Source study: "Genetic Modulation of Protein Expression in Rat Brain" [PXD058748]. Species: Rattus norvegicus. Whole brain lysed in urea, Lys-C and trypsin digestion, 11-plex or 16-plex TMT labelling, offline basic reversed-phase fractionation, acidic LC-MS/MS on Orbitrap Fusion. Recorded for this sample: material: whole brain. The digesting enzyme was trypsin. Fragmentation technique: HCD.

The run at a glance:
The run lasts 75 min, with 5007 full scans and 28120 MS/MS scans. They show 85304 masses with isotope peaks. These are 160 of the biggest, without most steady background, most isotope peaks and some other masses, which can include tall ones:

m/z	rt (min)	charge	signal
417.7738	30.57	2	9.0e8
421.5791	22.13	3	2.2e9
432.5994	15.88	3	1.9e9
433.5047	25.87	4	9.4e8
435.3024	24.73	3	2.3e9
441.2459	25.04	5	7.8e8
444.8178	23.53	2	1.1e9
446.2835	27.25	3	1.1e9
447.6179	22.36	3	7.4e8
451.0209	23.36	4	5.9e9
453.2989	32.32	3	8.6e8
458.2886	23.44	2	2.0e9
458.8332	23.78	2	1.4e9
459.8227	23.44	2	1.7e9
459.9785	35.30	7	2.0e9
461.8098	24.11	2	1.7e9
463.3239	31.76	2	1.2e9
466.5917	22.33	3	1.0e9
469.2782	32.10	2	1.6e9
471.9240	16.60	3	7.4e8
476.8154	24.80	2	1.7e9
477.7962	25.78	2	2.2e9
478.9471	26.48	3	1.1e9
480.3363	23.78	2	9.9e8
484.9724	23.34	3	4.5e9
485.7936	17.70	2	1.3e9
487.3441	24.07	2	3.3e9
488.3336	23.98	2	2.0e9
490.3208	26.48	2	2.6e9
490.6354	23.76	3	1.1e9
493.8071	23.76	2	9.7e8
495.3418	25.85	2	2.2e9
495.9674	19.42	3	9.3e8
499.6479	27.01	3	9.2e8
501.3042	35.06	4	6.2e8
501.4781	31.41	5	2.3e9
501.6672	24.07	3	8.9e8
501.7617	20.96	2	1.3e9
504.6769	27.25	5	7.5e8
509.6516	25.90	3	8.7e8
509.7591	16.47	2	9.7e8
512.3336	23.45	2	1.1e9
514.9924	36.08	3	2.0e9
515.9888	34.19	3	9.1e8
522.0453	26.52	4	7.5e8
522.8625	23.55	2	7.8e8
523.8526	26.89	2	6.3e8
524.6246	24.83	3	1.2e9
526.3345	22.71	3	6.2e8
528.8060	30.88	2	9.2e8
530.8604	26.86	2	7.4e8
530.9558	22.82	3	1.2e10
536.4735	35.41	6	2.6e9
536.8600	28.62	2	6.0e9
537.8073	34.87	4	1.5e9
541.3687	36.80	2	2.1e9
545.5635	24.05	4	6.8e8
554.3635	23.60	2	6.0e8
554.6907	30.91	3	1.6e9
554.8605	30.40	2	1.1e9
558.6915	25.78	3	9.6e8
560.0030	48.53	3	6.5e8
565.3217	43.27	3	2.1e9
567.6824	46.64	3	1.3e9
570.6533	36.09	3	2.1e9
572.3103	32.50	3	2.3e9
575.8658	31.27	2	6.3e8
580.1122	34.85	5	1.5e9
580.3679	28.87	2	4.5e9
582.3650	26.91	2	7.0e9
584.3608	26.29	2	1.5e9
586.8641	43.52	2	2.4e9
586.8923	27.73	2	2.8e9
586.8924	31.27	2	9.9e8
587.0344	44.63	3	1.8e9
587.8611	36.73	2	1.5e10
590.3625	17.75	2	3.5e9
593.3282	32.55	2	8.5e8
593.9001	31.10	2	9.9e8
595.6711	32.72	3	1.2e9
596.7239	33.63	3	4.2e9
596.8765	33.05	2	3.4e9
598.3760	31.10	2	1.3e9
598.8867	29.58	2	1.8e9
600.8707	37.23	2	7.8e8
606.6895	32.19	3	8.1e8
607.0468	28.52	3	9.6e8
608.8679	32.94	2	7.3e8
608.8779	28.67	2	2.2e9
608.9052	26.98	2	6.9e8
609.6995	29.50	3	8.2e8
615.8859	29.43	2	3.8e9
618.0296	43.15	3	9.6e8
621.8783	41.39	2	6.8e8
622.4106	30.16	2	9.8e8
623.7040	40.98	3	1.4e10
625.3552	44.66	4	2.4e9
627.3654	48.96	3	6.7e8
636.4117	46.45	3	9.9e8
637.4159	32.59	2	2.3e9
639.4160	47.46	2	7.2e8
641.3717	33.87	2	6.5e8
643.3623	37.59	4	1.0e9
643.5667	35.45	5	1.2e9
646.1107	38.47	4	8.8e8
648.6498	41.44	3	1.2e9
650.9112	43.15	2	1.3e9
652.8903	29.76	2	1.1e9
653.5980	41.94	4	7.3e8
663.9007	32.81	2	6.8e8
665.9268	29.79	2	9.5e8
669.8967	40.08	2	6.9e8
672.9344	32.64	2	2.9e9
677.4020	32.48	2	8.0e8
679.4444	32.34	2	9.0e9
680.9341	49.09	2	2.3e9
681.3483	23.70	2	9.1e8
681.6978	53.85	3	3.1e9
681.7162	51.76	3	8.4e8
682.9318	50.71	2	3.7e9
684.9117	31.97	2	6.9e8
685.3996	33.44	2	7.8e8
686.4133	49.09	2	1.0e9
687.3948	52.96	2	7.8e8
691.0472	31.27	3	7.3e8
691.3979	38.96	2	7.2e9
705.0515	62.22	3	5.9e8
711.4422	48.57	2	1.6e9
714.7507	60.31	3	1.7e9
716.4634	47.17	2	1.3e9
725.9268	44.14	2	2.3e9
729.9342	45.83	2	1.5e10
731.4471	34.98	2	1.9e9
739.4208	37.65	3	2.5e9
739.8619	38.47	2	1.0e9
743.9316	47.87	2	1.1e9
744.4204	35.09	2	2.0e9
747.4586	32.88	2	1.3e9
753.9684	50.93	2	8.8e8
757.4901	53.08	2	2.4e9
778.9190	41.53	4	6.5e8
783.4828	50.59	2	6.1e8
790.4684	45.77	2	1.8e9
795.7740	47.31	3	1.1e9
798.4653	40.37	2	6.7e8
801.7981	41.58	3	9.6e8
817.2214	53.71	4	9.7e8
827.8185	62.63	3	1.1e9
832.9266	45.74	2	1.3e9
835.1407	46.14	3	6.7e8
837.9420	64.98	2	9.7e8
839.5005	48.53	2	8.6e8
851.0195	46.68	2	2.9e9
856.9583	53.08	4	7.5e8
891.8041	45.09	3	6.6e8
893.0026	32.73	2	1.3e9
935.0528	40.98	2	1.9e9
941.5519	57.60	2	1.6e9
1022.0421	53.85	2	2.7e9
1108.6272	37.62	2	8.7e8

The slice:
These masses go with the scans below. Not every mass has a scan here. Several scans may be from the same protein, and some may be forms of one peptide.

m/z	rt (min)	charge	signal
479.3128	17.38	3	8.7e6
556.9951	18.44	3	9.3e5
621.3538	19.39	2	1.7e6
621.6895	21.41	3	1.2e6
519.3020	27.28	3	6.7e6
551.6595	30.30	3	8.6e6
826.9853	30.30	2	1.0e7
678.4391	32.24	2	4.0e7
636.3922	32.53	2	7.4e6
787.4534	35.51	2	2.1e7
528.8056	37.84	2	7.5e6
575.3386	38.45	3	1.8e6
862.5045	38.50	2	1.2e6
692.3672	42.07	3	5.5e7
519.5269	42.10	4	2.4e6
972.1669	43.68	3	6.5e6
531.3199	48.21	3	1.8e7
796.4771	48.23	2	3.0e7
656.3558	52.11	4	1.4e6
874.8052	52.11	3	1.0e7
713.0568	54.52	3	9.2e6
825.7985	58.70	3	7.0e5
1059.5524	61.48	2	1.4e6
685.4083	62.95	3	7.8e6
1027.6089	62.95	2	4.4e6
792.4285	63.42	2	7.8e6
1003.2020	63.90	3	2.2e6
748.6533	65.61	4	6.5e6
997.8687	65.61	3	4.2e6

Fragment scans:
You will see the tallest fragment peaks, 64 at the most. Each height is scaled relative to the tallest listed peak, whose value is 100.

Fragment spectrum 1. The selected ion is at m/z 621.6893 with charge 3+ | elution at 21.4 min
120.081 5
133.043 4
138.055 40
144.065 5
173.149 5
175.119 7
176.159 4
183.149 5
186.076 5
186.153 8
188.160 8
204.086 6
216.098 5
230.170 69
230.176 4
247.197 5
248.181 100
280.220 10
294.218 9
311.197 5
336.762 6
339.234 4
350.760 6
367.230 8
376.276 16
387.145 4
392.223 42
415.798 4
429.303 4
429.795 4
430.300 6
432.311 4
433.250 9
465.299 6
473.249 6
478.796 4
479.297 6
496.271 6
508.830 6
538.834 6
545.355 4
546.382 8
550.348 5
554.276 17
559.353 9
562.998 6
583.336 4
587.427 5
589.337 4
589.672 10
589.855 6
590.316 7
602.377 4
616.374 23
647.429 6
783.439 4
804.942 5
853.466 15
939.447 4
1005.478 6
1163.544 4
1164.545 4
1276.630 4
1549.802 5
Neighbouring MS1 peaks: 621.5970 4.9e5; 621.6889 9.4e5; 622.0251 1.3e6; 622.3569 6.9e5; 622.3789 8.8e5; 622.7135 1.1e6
Fragment matches: y9 at 1005.48 | y11 +GT at 1163.54 | y12 +L at 1276.63 | b1 +[TMT6plex]-K[TMT6plex] at 587.43 | b1++ at 294.22 | b2++ +L at 350.76 | b4++ +GT at 429.80 | b6++ +GT at 508.83 | b7++ +T at 559.35 | b8++ +N at 616.37 | b7-H2O++ at 550.35 | immonium C(cam) at 133.04 | whole tag at 230.17 | y11 isotope at 1164.55
Hits:
1. [TMT6plex]-K[TMT6plex]LGTGTTNLC[Carbamidomethyl]SRP: 90%
Source protein: Agouti-related protein (Agrp, F1MAG1)

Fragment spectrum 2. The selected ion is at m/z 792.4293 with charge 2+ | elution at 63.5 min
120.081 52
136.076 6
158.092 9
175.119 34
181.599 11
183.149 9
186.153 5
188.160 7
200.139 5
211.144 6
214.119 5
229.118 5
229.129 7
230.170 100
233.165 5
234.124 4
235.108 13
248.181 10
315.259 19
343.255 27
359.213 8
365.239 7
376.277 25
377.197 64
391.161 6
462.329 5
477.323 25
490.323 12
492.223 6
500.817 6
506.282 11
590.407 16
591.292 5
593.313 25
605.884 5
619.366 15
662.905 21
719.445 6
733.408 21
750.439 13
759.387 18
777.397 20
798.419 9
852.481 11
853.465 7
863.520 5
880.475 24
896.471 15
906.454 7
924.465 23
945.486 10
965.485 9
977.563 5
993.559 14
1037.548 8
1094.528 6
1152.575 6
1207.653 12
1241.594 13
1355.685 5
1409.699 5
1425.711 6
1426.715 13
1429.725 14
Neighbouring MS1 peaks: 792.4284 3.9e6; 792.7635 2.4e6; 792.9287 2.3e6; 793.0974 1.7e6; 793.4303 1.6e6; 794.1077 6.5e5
Fragment matches: y1 +R at 175.12 | y3 +MA at 377.20 | y4 +D at 492.22 | y5 +V at 591.29 | y8 +NFL at 965.49 | y9 +E at 1094.53 | y10 +F at 1241.59 | b1 +[TMT6plex]-L at 343.26 | b2 +F at 490.32 | b3 +E at 619.37 | b4 +N at 733.41 | b5 +F at 880.48 | b6 +L at 993.56 | b8 +VD at 1207.65 | y1-NH3 at 158.09 | y2-NH3 at 229.13 | a1 at 315.26 | a2 at 462.33 | a5 at 852.48 | internal FEN at 391.16 | immonium F at 120.08 | whole tag at 230.17
Hits:
1. [TMT6plex]-LFENFLVDMAR: 99%
Source protein: Inositol 1,4,5-trisphosphate-gated calcium channel ITPR2 (Itpr2, P29995)

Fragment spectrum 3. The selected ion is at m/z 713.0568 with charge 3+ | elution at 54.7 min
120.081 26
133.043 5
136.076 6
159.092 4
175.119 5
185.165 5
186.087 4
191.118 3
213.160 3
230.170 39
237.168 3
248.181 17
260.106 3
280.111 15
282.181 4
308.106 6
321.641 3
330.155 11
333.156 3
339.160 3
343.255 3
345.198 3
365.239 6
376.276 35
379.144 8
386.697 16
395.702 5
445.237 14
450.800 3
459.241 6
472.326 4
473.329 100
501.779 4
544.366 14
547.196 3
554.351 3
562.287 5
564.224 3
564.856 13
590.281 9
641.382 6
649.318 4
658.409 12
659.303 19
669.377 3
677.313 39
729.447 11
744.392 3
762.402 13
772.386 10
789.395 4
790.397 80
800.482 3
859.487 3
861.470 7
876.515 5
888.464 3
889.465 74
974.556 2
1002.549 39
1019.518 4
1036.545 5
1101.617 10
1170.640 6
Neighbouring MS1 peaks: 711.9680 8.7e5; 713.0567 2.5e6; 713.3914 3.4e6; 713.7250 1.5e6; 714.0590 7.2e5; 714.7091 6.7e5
Fragment matches: y1 +K[TMT6plex] at 376.28 | y2 +P at 473.33 | y2++ at 237.17 | y3 +A at 544.37 | y4 +N at 658.41 | y5 +A at 729.45 | y6 +F at 876.52 | y7 +C[Carbamidomethyl] at 1036.55 | b1 +[TMT6plex]-D at 345.20 | b2 +N at 459.24 | b3 +M at 590.28 | b4 +S at 677.31 | b5 +I at 790.40 | b6 +V at 889.47 | b7 +L at 1002.55 | b8 +V at 1101.62 | y4-NH3 at 641.38 | y6-NH3 at 859.49 | y7-NH3 at 1019.52 | b4-H2O at 659.30 | b5-H2O at 772.39 | a3 at 562.29 | a4 at 649.32 | a5 at 762.40 | a6 at 861.47 | a7 at 974.56 | internal IV-CO at 185.17 | internal AN at 186.09 | internal IV at 213.16 | internal VC[Carbamidomethyl] at 260.11 | internal C[Carbamidomethyl]F-CO at 280.11 | internal C[Carbamidomethyl]F at 308.11 | internal FAN at 333.16 | internal C[Carbamidomethyl]FA at 379.14 | immonium F at 120.08 | immonium C(cam) at 133.04 | whole tag at 230.17
Hits:
1. [TMT6plex]-DNMSIVLVC[Carbamidomethyl]FANAPK[TMT6plex]: 99%
Source protein: Protein phosphatase 1B (Ppm1b, P35815)

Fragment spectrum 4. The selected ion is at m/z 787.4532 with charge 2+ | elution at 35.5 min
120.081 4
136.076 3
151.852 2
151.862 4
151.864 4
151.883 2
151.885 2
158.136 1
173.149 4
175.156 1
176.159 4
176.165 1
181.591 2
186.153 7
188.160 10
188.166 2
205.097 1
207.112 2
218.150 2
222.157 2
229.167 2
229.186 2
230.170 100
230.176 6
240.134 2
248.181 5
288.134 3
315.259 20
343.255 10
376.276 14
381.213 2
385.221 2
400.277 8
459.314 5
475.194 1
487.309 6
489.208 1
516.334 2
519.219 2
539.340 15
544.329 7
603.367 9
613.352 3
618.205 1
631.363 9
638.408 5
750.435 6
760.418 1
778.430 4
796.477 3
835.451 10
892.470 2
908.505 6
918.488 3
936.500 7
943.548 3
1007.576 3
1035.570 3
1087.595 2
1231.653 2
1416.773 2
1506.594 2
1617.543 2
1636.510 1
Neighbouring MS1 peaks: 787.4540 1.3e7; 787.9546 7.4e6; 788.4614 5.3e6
Fragment matches: y1 +K[TMT6plex] at 376.28 | y2 +Y at 539.34 | y3 +V at 638.41 | y5 +GT at 796.48 | y6 +F at 943.55 | y8 +GS at 1087.60 | y10 +GS at 1231.65 | b1 +[TMT6plex]-I at 343.26 | b2 +G at 400.28 | b3 +S at 487.31 | b4 +G at 544.33 | b5 +S at 631.36 | b6 +F at 778.43 | b7 +G at 835.45 | b8 +T at 936.50 | b9 +V at 1035.57 | b5-H2O at 613.35 | b6-H2O at 760.42 | b8-H2O at 918.49 | a1 at 315.26 | a3 at 459.31 | a4 at 516.33 | a5 at 603.37 | a6 at 750.44 | a8 at 908.51 | a9 at 1007.58 | internal FG at 205.10 | immonium F at 120.08 | immonium Y at 136.08 | whole tag at 230.17
Hits:
1. [TMT6plex]-IGSGSFGTVYK[TMT6plex]: 99%
Source protein: non-specific serine/threonine protein kinase (Braf, A0ABK0LDY4)

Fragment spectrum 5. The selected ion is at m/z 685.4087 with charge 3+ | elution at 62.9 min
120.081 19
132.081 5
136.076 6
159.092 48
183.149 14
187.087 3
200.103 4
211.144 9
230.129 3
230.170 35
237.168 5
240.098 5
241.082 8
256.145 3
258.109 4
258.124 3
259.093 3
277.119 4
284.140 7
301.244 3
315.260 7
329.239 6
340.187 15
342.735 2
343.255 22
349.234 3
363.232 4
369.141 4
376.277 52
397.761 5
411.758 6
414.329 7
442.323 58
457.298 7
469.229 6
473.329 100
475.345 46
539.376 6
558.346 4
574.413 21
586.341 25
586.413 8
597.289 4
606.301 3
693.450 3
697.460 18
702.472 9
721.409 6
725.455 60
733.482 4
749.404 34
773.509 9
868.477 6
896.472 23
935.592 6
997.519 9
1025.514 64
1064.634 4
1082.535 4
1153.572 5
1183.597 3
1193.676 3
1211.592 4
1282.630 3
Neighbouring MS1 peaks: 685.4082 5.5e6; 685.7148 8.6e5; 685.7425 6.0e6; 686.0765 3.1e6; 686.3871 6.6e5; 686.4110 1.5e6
Fragment matches: y1 +K[TMT6plex] at 376.28 | y2 +P at 473.33 | y2++ at 237.17 | y3 +I at 586.41 | y4 +F at 733.48 | b1 +[TMT6plex]-L at 343.26 | b2 +V at 442.32 | b3 +P at 539.38 | b4 +W at 725.46 | b6 +PL at 935.59 | b7 +E at 1064.63 | b8 +E at 1193.68 | a1 at 315.26 | a2 at 414.33 | a4 at 697.46 | internal PL-CO at 183.15 | internal PL at 211.14 | internal EQ-H2O at 240.10 | internal EE-H2O at 241.08 | internal PW-CO at 256.15 | internal EQ at 258.11 | internal EE at 259.09 | internal PW at 284.14 | internal PLE at 340.19 | internal PLEE at 469.23 | internal PLEEQ at 597.29 | immonium F at 120.08 | immonium W at 159.09 | whole tag at 230.17
Hits:
1. [TMT6plex]-LVPWPLEEQFIPK[TMT6plex]: 99%
Source protein: WD repeat and SOCS box-containing protein 2 (Wsb2, A6J1N7)
Probably co-isolated: [TMT6plex]-VQEYFEWAAQVVK[TMT6plex]/3 at m/z 685.72, with b2 at 457.30 | y2 at 475.35 | y3 at 574.41 | b3 at 586.34 | y4 at 702.47 | b4 at 749.40 | y5 at 773.51 | b5 at 896.47 | b6 at 1025.51 | b7 at 1211.59 | b8 at 1282.63

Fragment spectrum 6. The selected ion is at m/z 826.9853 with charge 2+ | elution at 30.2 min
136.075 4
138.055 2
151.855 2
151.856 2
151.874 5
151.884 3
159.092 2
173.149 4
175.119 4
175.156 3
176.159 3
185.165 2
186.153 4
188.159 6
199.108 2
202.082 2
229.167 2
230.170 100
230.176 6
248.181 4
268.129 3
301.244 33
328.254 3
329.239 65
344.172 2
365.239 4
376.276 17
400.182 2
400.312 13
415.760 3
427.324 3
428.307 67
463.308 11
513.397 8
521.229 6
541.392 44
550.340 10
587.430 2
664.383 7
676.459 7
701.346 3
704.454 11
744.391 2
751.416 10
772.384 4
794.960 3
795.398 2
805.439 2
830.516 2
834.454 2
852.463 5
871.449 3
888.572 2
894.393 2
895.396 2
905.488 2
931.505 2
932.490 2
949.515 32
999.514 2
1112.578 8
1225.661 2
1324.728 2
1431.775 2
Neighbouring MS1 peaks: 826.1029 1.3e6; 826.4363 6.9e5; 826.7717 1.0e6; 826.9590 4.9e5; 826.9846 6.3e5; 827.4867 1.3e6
Fragment matches: y1 +K[TMT6plex] at 376.28 | y2 +S at 463.31 | y3 +S at 550.34 | y4 +N at 664.38 | y5 +S at 751.42 | y6 +T at 852.46 | y7 +P at 949.52 | y8 +Y at 1112.58 | y9 +L at 1225.66 | y10 +V at 1324.73 | b1 +[TMT6plex]-V at 329.24 | b2 +V at 428.31 | b3 +L at 541.39 | b4 +Y at 704.45 | y6-H2O at 834.45 | y7-H2O at 931.51 | y7-NH3 at 932.49 | a1 at 301.24 | a2 at 400.31 | a3 at 513.40 | a4 at 676.46 | internal PT at 199.11 | internal SN at 202.08 | internal PTSN at 400.18 | immonium Y at 136.08 | whole tag at 230.17
Hits:
1. [TMT6plex]-VVLYPTSNSSK[TMT6plex]: 99%
Source protein: Calcium dependent secretion activator 2 (Cadps2, A0A8I6GDI0)

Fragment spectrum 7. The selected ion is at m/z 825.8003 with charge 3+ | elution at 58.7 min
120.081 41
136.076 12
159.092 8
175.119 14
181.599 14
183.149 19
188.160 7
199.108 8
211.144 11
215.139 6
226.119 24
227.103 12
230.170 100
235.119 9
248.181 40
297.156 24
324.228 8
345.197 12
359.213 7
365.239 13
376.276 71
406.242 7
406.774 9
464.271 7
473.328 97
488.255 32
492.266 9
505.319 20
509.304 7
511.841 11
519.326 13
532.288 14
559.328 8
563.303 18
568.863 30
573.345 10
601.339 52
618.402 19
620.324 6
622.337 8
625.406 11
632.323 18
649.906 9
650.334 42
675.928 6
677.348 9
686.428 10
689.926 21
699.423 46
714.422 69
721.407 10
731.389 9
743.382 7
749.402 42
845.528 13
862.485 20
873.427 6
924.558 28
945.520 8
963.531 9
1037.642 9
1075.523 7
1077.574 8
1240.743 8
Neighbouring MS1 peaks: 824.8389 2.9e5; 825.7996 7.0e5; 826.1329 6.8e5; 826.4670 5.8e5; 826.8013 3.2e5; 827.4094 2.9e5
Fragment matches: y1 +K[TMT6plex] at 376.28 | y2 +E at 505.32 | y3 +L at 618.40 | y5 +NL at 845.53 | y9 at 1240.74 | b1 +[TMT6plex]-D at 345.20 | b2 +F at 492.27 | b3 +A at 563.30 | b4 +S at 650.33 | b5 +V at 749.40 | b6 +L at 862.49 | b7 +T at 963.53 | b8 +N at 1077.57 | b4-H2O at 632.32 | b5-H2O at 731.39 | b7-H2O at 945.52 | a2 at 464.27 | a4 at 622.34 | a5 at 721.41 | internal PQA at 297.16 | immonium F at 120.08 | whole tag at 230.17
Hits:
1. [TMT6plex]-DFASVLTNASPQAVNLLEK[TMT6plex]: 99%
Source protein: Mitogen-activated protein kinase 12 (Mapk12, Q63538)

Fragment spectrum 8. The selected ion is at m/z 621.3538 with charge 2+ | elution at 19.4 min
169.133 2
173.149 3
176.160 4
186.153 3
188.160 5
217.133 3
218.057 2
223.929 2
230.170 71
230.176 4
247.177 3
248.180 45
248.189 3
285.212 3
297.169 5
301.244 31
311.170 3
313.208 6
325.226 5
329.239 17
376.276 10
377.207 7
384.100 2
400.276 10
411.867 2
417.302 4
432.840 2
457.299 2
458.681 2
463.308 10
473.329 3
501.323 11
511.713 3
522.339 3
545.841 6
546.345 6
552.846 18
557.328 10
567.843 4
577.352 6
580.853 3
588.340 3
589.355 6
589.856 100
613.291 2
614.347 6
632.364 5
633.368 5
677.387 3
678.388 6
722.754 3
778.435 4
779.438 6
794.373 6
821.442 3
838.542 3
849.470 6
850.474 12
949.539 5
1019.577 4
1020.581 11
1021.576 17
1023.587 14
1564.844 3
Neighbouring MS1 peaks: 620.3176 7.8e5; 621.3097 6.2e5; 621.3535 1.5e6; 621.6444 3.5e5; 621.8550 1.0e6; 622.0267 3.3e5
Fragment matches: y1 +K[TMT6plex] at 376.28 | y2 +S at 463.31 | b1 +[TMT6plex]-V at 329.24 | b2 +A at 400.28 | b3 +T at 501.32 | b4 +M at 632.36 | y3-CH4SO at 546.35 | y4-CH4SO at 677.39 | y5-CH4SO at 778.44 | y6-CH4SO at 849.47 | b4-H2O at 614.35 | a1 at 301.24 | a3 at 473.33 | precursor-CH4SO++ at 589.36 | whole tag at 230.17
Hits:
1. [TMT6plex]-VATMM[Oxidation]SK[TMT6plex]: 75%
Source protein: F-box only protein 30 (Fbxo30, Q5XI67), if the peptide is right

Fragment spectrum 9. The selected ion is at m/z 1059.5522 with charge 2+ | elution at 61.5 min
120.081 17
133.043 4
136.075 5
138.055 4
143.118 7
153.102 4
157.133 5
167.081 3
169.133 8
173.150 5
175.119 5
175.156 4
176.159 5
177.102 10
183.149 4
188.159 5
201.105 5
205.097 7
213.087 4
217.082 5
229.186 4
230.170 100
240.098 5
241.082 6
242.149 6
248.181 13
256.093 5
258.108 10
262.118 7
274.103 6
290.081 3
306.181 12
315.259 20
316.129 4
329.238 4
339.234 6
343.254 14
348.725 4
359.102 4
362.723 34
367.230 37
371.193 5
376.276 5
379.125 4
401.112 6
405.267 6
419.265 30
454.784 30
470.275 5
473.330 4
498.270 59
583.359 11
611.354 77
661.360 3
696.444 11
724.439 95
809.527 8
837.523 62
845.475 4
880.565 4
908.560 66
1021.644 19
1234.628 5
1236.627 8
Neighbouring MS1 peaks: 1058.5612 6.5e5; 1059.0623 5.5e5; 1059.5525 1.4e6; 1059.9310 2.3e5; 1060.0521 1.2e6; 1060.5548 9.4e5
Fragment matches: b1 +[TMT6plex]-H at 367.23 | b2 +M at 498.27 | b3 +L at 611.35 | b4 +L at 724.44 | b5 +L at 837.52 | b6 +A at 908.56 | b7 +I at 1021.64 | y3-H2O at 242.15 | a1 at 339.23 | a2 at 470.28 | a3 at 583.36 | a4 at 696.44 | a5 at 809.53 | a6 at 880.57 | internal GF-CO at 177.10 | internal GF at 205.10 | internal SE at 217.08 | internal QE-H2O at 240.10 | internal SEG-H2O at 256.09 | internal QE at 258.11 | internal GFG at 262.12 | internal SEG at 274.10 | internal EC[Carbamidomethyl] at 290.08 | internal IQE at 371.19 | immonium F at 120.08 | immonium C(cam) at 133.04 | whole tag at 230.17
Hits:
1. [TMT6plex]-HMLLLAIQEC[Carbamidomethyl]SEGFGLA: 75%
Source protein: E3 ubiquitin-protein ligase HUWE1 (Huwe1, P51593), if the peptide is right

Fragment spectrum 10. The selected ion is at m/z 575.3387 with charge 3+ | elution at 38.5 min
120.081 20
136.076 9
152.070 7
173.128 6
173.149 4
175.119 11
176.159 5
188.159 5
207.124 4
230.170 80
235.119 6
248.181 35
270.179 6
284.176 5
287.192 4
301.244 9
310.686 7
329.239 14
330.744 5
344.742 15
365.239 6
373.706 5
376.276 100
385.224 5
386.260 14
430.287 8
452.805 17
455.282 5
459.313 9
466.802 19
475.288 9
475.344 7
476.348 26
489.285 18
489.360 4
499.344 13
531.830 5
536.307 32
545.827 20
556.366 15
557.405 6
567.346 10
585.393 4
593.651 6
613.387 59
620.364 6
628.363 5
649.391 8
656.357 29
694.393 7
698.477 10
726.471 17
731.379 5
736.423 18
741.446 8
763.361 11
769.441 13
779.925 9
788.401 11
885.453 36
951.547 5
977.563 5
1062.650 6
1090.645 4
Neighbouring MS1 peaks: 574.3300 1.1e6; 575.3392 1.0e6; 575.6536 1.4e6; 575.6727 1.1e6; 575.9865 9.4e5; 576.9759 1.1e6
Fragment matches: y1 +R at 175.12 | y8 at 731.38 | y9 +G at 788.40 | y10 +P at 885.45 | b1 +[TMT6plex]-G at 287.19 | b2 +V at 386.26 | b3 +I at 499.34 | b4 +N at 613.39 | b5 +I at 726.47 | b9-H2O at 1062.65 | a4 at 585.39 | a5 at 698.48 | whole tag at 230.17
Hits:
1. [TMT6plex]-GVINIIPGSGGVAGQR: 98%
Source protein: 10-formyltetrahydrofolate dehydrogenase (Aldh1l2, A0A8I5ZRH3)

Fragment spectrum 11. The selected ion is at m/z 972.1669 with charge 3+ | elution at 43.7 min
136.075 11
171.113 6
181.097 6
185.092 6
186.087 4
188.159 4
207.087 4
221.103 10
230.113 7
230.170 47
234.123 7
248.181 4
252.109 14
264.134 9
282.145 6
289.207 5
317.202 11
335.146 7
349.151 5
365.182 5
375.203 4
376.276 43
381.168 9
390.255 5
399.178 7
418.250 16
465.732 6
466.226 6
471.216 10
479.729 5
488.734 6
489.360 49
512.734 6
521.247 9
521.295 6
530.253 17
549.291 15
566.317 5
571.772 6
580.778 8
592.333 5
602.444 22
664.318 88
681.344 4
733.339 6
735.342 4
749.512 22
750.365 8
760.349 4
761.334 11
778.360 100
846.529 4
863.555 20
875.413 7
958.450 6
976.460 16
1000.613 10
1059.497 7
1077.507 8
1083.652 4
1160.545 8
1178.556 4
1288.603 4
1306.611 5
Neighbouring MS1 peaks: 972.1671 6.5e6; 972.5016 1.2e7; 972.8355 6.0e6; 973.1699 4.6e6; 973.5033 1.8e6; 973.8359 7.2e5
Fragment matches: y1 +K[TMT6plex] at 376.28 | y2 +L at 489.36 | y3 +I at 602.44 | y4 +F at 749.51 | y5 +N at 863.56 | y6 +H at 1000.61 | b1 +[TMT6plex]-S at 317.20 | b2 +T at 418.25 | b3 +M at 549.29 | b4 +D at 664.32 | b5 +N at 778.36 | b6 +P at 875.41 | b7 +T at 976.46 | b8 +T at 1077.51 | b9 +T at 1178.56 | b10 +Q at 1306.61 | y5-NH3 at 846.53 | y7-CH4SO at 1083.65 | b5-H2O at 760.35 | b5-NH3 at 761.33 | b7-H2O at 958.45 | b8-H2O at 1059.50 | b9-H2O at 1160.55 | b10-H2O at 1288.60 | a1 at 289.21 | a2 at 390.26 | a3 at 521.30 | a5 at 750.37 | internal AN at 186.09 | internal TQ at 230.11 | internal HN at 252.11 | internal YAN at 349.15 | internal NFI at 375.20 | internal HNF at 399.18 | immonium Y at 136.08 | whole tag at 230.17
Hits:
1. [TMT6plex]-STMDNPTTTQYANLM[Oxidation]HNFILK[TMT6plex]: 99%
Source protein: Dynein light chain roadblock-type 1 (Dynlrb1, P62628)

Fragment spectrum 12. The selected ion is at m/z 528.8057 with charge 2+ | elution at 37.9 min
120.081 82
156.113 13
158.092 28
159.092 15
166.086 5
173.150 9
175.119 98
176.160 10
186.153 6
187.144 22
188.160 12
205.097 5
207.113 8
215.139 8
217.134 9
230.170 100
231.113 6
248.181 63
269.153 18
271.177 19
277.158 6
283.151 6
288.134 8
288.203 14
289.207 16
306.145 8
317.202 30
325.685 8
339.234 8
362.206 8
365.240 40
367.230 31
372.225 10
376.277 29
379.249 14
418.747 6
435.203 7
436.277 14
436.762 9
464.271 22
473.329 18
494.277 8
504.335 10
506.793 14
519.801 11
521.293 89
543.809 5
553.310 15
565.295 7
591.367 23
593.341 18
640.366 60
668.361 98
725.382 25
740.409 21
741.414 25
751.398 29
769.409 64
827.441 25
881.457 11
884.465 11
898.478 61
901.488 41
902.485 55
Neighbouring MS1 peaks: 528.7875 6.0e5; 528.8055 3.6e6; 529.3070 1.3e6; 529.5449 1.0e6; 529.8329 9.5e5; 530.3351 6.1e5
Fragment matches: y1 +R at 175.12 | y2 +L at 288.20 | y5 +GFT at 593.34 | y6 +F at 740.41 | b1 +[TMT6plex]-S at 317.20 | b2 +F at 464.27 | b3 +G at 521.29 | b4 +F at 668.36 | b5 +T at 769.41 | y1-NH3 at 158.09 | y2-NH3 at 271.18 | y3-NH3 at 372.23 | b5-H2O at 751.40 | a1 at 289.21 | a2 at 436.28 | a4 at 640.37 | a5 at 741.41 | precursor-H2O++ at 519.80 | internal TL-CO at 187.14 | internal FG at 205.10 | internal TL at 215.14 | internal GFT-H2O at 288.13 | internal GFT at 306.15 | internal FTL at 362.21 | immonium F at 120.08 | whole tag at 230.17
Hits:
1. [TMT6plex]-SFGFTLR: 99%
Source protein: Delphilin (Grid2ip, A0A8I6A1R4)

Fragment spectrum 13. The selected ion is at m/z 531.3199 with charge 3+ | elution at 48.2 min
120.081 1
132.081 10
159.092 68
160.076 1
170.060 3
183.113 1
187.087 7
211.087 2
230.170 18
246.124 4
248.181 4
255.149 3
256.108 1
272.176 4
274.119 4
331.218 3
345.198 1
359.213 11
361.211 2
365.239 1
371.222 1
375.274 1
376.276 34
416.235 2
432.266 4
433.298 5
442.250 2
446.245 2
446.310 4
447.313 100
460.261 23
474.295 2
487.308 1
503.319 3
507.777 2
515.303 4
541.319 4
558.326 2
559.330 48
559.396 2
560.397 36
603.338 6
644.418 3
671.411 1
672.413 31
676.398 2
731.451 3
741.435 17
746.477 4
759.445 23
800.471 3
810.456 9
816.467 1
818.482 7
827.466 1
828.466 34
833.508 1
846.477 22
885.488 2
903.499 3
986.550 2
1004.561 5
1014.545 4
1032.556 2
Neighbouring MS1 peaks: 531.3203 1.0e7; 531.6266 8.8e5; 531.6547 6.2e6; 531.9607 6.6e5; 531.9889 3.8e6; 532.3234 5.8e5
Fragment matches: y1 +K[TMT6plex] at 376.28 | y2 +A at 447.31 | y3 +I at 560.40 | y4 +W at 746.48 | y5 +S at 833.51 | b1 +[TMT6plex]-E at 359.21 | b2 +T at 460.26 | b3 +V at 559.33 | b4 +L at 672.41 | b5 +S at 759.45 | b6 +S at 846.48 | b7 +W at 1032.56 | b2-H2O at 442.25 | b3-H2O at 541.32 | b5-H2O at 741.44 | b6-H2O at 828.47 | b7-H2O at 1014.55 | a1 at 331.22 | a2 at 432.27 | a4 at 644.42 | a5 at 731.45 | a6 at 818.48 | a7 at 1004.56 | internal SW-CO at 246.12 | internal SW-H2O at 256.11 | internal SW at 274.12 | immonium W at 159.09 | whole tag at 230.17
Hits:
1. [TMT6plex]-ETVLSSWIAK[TMT6plex]: 99%
Source protein: Calcium dependent secretion activator 2 (Cadps2, A0A8I6GDI0)

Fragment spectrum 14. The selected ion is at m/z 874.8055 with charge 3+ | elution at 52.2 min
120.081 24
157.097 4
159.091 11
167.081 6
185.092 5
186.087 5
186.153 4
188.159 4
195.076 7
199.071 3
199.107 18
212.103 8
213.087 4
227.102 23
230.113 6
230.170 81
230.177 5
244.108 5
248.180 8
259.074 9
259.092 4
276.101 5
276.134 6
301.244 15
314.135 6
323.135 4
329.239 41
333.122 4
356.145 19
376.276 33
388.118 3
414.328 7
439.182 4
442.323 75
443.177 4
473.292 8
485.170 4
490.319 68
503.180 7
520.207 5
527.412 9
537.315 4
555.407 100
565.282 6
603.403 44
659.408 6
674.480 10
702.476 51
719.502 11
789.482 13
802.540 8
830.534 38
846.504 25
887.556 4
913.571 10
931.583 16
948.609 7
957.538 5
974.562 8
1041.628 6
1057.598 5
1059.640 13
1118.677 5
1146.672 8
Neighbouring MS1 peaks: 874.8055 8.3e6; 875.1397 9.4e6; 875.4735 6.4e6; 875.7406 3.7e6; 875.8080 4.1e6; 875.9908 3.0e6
Fragment matches: y1 +K[TMT6plex] at 376.28 | y2 +N at 490.32 | y3 +I at 603.40 | y4 +W at 789.48 | y5 +G at 846.50 | y6 +Q at 974.56 | b1 +[TMT6plex]-V at 329.24 | b2 +L at 442.32 | b3 +L at 555.41 | b4 +F at 702.48 | b5 +Q at 830.53 | b6 +T at 931.58 | b7 +Q at 1059.64 | b8 +S at 1146.67 | y2-NH3 at 473.29 | y6-NH3 at 957.54 | y7-CH4SO at 1057.60 | b6-H2O at 913.57 | b7-H2O at 1041.63 | a1 at 301.24 | a2 at 414.33 | a3 at 527.41 | a4 at 674.48 | a5 at 802.54 | a8 at 1118.68 | internal SP-CO at 157.10 | internal SP-H2O at 167.08 | internal SP at 185.09 | internal QG at 186.09 | internal PE-CO at 199.11 | internal QT-H2O at 212.10 | internal PE at 227.10 | internal QT at 230.11 | internal GW at 244.11 | internal EE at 259.09 | internal M[Oxidation]Q at 276.10 | internal FQ at 276.13 | internal SPE at 314.14 | internal M[Oxidation]QG at 333.12 | internal PEE at 356.15 | internal SPEE at 443.18 | internal PEEM[Oxidation] at 503.18 | immonium F at 120.08 | immonium W at 159.09 | whole tag at 230.17
Hits:
1. [TMT6plex]-VLLFQTQSPEEM[Oxidation]QGWINK[TMT6plex]: 99%
Source protein: Pleckstrin and Sec7 domain containing 3 (Psd3, A0A8I5Y8H6)

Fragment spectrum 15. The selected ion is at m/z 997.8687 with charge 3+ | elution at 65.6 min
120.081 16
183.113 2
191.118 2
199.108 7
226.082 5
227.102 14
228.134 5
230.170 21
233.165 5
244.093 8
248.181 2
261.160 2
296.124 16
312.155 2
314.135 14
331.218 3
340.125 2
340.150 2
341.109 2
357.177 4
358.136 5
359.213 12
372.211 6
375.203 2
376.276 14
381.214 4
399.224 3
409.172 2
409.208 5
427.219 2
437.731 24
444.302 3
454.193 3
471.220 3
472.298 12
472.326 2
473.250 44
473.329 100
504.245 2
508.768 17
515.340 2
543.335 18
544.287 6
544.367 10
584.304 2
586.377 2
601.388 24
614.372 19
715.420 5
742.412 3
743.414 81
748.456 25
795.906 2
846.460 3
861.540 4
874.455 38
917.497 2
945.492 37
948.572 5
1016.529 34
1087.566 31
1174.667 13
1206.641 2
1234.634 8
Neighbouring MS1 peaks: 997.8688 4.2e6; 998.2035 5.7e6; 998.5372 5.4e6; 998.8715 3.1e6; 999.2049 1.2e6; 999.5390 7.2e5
Fragment matches: y1 +K[TMT6plex] at 376.28 | y2 +P at 473.33 | y3 +A at 544.37 | y4 +G at 601.39 | y5 +F at 748.46 | y6 +I at 861.54 | y7 +S at 948.57 | y9 +PE at 1174.67 | b1 +[TMT6plex]-E at 359.21 | b2 +L at 472.30 | b3 +A at 543.34 | b4 +A at 614.37 | b5 +E at 743.41 | b6 +M at 874.46 | b7 +A at 945.49 | b8 +A at 1016.53 | b9 +A at 1087.57 | b10 +F at 1234.63 | a1 at 331.22 | a2 at 444.30 | a3 at 515.34 | a4 at 586.38 | a5 at 715.42 | a6 at 846.46 | a7 at 917.50 | a10 at 1206.64 | internal PE-CO at 199.11 | internal NE-H2O at 226.08 | internal PE at 227.10 | internal LN at 228.13 | internal FL-CO at 233.17 | internal NE at 244.09 | internal FL at 261.16 | internal PES-H2O at 296.12 | internal PES at 314.14 | internal NEN-H2O at 340.13 | internal LNE at 357.18 | internal NEN at 358.14 | internal FLN at 375.20 | internal LPES at 427.22 | internal LNEN at 471.22 | internal FLNE at 504.25 | immonium F at 120.08 | whole tag at 230.17
Hits:
1. [TMT6plex]-ELAAEMAAAFLNENLPESIFGAPK[TMT6plex]: 99%
Source protein: Splicing factor 3B subunit 3 (Sf3b3, E9PT66)

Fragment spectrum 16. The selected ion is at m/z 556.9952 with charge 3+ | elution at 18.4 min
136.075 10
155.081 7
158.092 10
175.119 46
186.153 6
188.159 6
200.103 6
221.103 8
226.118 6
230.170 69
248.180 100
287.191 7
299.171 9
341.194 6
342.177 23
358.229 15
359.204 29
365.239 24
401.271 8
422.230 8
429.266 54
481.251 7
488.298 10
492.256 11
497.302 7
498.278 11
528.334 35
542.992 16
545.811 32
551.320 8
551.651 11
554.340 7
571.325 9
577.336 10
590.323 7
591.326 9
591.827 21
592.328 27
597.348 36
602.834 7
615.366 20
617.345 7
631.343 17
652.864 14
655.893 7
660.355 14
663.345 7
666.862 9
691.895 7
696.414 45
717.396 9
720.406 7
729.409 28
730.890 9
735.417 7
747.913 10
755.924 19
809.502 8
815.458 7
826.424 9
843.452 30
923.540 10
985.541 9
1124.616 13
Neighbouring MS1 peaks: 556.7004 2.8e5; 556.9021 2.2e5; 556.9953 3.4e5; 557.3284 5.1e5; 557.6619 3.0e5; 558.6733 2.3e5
Fragment matches: y1 +R at 175.12 | y3 +PS at 359.20 | y10++ at 571.33 | y13++ +AAV at 691.90 | b1 +[TMT6plex]-G at 287.19 | b2 +A at 358.23 | b3 +A at 429.27 | b4 +V at 528.33 | b5 +S at 615.37 | b6 +N at 729.41 | b7 +N at 843.45 | b11++ at 655.89 | y1-NH3 at 158.09 | y3-H2O at 341.19 | y3-NH3 at 342.18 | y4-NH3 at 498.28 | y6-NH3 at 696.41 | y7-NH3 at 809.50 | y8-NH3 at 923.54 | y10-NH3 at 1124.62 | b7-NH3 at 826.42 | a3 at 401.27 | a7 at 815.46 | precursor-NH3+++ at 551.32 | whole tag at 230.17 | precursor-NH3+++ isotope at 551.65
Hits:
1. [TMT6plex]-GAAVSNNIVVRPSR: 99%
Source protein: Neuronal cell adhesion molecule (Nrcam, P97686)

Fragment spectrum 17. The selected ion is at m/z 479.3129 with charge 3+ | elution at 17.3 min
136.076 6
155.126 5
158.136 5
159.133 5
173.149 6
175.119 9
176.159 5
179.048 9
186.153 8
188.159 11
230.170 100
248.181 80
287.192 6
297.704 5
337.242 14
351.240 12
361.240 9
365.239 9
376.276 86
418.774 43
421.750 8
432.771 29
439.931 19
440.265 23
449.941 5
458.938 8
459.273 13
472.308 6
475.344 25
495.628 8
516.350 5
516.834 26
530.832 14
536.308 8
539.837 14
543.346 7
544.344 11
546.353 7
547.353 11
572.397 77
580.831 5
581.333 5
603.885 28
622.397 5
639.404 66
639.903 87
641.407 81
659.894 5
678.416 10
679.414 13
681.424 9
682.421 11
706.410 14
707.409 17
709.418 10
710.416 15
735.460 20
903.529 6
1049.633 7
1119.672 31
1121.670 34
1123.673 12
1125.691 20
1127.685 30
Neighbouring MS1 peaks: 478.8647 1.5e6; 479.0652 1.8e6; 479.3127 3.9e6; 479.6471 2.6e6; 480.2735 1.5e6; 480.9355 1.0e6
Fragment matches: y1 +K[TMT6plex] at 376.28 | y2 +V at 475.34 | y3 +P at 572.40 | y4 +Y at 735.46 | b1 +[TMT6plex]-G at 287.19 | b3++ +GK[TMT6plex] at 351.24 | b4++ +Y at 432.77 | b6++ +PV at 530.83 | immonium Y at 136.08 | whole tag at 230.17
Hits:
1. [TMT6plex]-GGK[TMT6plex]YPVK[TMT6plex]: 98%
Source protein: Neuronal cell adhesion molecule (Nrcam, P97686)

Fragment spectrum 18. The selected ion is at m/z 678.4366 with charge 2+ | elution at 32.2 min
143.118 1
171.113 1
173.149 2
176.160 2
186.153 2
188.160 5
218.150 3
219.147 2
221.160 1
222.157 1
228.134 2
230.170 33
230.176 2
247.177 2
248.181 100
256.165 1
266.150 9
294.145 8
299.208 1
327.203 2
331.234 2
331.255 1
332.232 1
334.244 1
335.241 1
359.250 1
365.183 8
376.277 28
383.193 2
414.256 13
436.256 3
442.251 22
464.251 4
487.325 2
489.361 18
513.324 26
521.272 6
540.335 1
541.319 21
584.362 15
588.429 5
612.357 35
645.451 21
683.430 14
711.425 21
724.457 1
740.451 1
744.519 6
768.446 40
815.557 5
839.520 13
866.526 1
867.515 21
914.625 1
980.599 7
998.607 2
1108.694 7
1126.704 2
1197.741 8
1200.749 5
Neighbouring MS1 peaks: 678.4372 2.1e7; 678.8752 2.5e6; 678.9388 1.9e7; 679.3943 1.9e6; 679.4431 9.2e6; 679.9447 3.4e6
Fragment matches: y1 +K[TMT6plex] at 376.28 | y2 +L at 489.36 | y3 +V at 588.43 | y4 +G at 645.45 | y5 +V at 744.52 | b4 at 612.36 | b5 +V at 711.43 | b6 +G at 768.45 | b7 +V at 867.52 | b8 +L at 980.60 | y1-NH3 at 359.25 | a4 at 584.36 | a5 at 683.43 | a6 at 740.45 | a7 at 839.52 | internal VGV at 256.17 | internal ADPV at 383.19 | whole tag at 230.17
Hits:
1. [TMT6plex]-VADPVGVLK[TMT6plex]: 95%
Source protein: PR/SET domain 16 (Prdm16, A0A096MJ70)

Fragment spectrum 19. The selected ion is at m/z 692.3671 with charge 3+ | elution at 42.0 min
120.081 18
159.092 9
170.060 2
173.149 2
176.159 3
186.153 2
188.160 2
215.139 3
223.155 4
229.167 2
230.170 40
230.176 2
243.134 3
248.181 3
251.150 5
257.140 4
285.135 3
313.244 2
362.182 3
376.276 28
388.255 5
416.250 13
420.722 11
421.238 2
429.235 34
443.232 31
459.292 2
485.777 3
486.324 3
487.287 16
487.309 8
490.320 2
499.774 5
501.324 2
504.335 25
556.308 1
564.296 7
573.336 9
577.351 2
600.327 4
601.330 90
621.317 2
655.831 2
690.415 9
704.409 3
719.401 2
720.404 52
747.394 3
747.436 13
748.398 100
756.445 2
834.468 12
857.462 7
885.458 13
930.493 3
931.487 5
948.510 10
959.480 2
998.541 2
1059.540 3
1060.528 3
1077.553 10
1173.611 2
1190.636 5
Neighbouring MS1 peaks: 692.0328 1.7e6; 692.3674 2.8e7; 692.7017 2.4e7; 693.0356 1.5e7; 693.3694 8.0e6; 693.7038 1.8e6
Fragment matches: y1 +K[TMT6plex] at 376.28 | y2 +Q at 504.34 | y3 +W at 690.42 | y4 +G at 747.44 | y5 +S at 834.47 | y6 +N at 948.51 | y7 +E at 1077.55 | y8 +L at 1190.64 | b1 +[TMT6plex]-W at 416.25 | b2 +A at 487.29 | b3 +N at 601.33 | b4 +F at 748.40 | b5 +H at 885.46 | b5++ at 443.23 | b6 +L at 998.54 | b6++ at 499.77 | b7++ +E at 564.30 | b8++ +N at 621.32 | y2-H2O at 486.32 | y2-NH3 at 487.31 | y6-H2O at 930.49 | y6-NH3 at 931.49 | y7-H2O at 1059.54 | y7-NH3 at 1060.53 | y8-NH3 at 1173.61 | b9-H2O++ at 655.83 | a1 at 388.26 | a2 at 459.29 | a3 at 573.34 | a4 at 720.40 | a5 at 857.46 | internal LE-CO at 215.14 | internal HL-CO at 223.16 | internal LE at 243.13 | internal HL at 251.15 | internal FH-CO at 257.14 | internal FH at 285.14 | immonium F at 120.08 | immonium W at 159.09 | whole tag at 230.17
Hits:
1. [TMT6plex]-WANFHLENSGWQK[TMT6plex]: 99%
Source protein: Plastin-3 (Pls3, Q63598)

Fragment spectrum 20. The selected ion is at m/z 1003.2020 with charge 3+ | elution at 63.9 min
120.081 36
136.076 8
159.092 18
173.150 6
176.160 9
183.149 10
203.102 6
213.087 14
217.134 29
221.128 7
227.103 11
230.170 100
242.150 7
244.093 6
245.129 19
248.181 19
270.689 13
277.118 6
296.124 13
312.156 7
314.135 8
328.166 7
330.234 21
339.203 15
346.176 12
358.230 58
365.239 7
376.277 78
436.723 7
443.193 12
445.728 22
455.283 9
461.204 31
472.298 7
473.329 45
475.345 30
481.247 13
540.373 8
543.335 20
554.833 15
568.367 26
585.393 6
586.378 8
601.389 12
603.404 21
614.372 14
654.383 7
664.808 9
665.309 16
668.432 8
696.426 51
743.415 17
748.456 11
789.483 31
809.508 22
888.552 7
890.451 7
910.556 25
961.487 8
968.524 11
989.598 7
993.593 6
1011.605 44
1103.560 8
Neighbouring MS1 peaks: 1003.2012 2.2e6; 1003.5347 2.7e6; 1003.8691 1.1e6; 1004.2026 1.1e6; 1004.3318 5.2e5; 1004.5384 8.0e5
Against scan 15, this peptide measures about 16.00 Da heavier. Shared peaks include that scan's b2, b3, b4, b5, y1, y2, y4 and y5. Shifted by that mass: scan 15's b6 to 890.45, b7 to 961.49, b9 to 1103.56.
Fragment matches: y1 +K[TMT6plex] at 376.28 | y2 +P at 473.33 | y4 +GA at 601.39 | y5 +F at 748.46 | b2 +[TMT6plex]-EL at 472.30 | b3 +A at 543.34 | b4 +A at 614.37 | b5 +E at 743.42 | b6 +M[Oxidation] at 890.45 | b7 +A at 961.49 | b9 +AA at 1103.56 | b8-CH4SO at 968.52 | a4 at 586.38 | internal PES-H2O at 296.12 | internal PES at 314.14 | immonium F at 120.08 | whole tag at 230.17
Hits:
1. [TMT6plex]-ELAAEM[Oxidation]AAAFLNENLPESIFGAPK[TMT6plex]: 90%
Source protein: Splicing factor 3B subunit 3 (Sf3b3, E9PT66)

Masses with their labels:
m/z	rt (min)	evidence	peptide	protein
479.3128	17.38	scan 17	[TMT6plex]-GGK[TMT6plex]YPVK[TMT6plex]	Nrcam
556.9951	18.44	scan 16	[TMT6plex]-GAAVSNNIVVRPSR	Nrcam
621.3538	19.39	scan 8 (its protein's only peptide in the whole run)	[TMT6plex]-VATMM[Oxidation]SK[TMT6plex] (uncertain)	Fbxo30, if the peptide is right (rests on one peptide)
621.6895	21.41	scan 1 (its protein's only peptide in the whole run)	[TMT6plex]-K[TMT6plex]LGTGTTNLC[Carbamidomethyl]SRP	Agrp (rests on one peptide)
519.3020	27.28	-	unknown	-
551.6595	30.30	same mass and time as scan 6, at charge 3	[TMT6plex]-VVLYPTSNSSK[TMT6plex]	Cadps2
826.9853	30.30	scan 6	[TMT6plex]-VVLYPTSNSSK[TMT6plex]	Cadps2
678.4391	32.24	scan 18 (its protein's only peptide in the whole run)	[TMT6plex]-VADPVGVLK[TMT6plex]	Prdm16 (rests on one peptide)
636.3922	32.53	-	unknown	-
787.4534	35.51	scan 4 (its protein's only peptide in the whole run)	[TMT6plex]-IGSGSFGTVYK[TMT6plex]	Braf (rests on one peptide)
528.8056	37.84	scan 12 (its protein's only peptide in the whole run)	[TMT6plex]-SFGFTLR	Grid2ip (rests on one peptide)
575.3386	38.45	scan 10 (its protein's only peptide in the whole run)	[TMT6plex]-GVINIIPGSGGVAGQR	Aldh1l2 (rests on one peptide)
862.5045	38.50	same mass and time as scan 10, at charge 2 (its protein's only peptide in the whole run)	[TMT6plex]-GVINIIPGSGGVAGQR	Aldh1l2 (rests on one peptide)
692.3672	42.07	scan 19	[TMT6plex]-WANFHLENSGWQK[TMT6plex]	Pls3
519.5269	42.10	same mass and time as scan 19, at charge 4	[TMT6plex]-WANFHLENSGWQK[TMT6plex]	Pls3
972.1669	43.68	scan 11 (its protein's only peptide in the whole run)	[TMT6plex]-STMDNPTTTQYANLM[Oxidation]HNFILK[TMT6plex]	Dynlrb1 (rests on one peptide)
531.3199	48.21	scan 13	[TMT6plex]-ETVLSSWIAK[TMT6plex]	Cadps2
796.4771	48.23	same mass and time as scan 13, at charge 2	[TMT6plex]-ETVLSSWIAK[TMT6plex]	Cadps2
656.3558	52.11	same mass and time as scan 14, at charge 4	[TMT6plex]-VLLFQTQSPEEM[Oxidation]QGWINK[TMT6plex]	Psd3
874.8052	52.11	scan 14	[TMT6plex]-VLLFQTQSPEEM[Oxidation]QGWINK[TMT6plex]	Psd3
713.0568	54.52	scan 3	[TMT6plex]-DNMSIVLVC[Carbamidomethyl]FANAPK[TMT6plex]	Ppm1b
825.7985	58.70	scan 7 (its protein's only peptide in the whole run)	[TMT6plex]-DFASVLTNASPQAVNLLEK[TMT6plex]	Mapk12 (rests on one peptide)
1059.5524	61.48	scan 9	[TMT6plex]-HMLLLAIQEC[Carbamidomethyl]SEGFGLA (uncertain)	Huwe1, if the peptide is right
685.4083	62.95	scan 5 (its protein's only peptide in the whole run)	[TMT6plex]-LVPWPLEEQFIPK[TMT6plex]	Wsb2 (rests on one peptide)
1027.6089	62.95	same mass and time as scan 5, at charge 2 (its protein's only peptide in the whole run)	[TMT6plex]-LVPWPLEEQFIPK[TMT6plex]	Wsb2 (rests on one peptide)
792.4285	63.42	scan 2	[TMT6plex]-LFENFLVDMAR	Itpr2
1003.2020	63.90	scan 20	[TMT6plex]-ELAAEM[Oxidation]AAAFLNENLPESIFGAPK[TMT6plex]	Sf3b3
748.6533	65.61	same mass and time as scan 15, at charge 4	[TMT6plex]-ELAAEMAAAFLNENLPESIFGAPK[TMT6plex]	Sf3b3
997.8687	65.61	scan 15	[TMT6plex]-ELAAEMAAAFLNENLPESIFGAPK[TMT6plex]	Sf3b3

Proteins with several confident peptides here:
- Scans 6 and 13: 2 peptides of Calcium dependent secretion activator 2 (Cadps2, A0A8I6GDI0). These scans cover residues 200-209 and 450-460 of its 1307 residues.
- Scans 16 and 17: 2 peptides of Neuronal cell adhesion molecule (Nrcam, P97686). These scans cover residues 130-143 and 1105-1111 of its 1214 residues.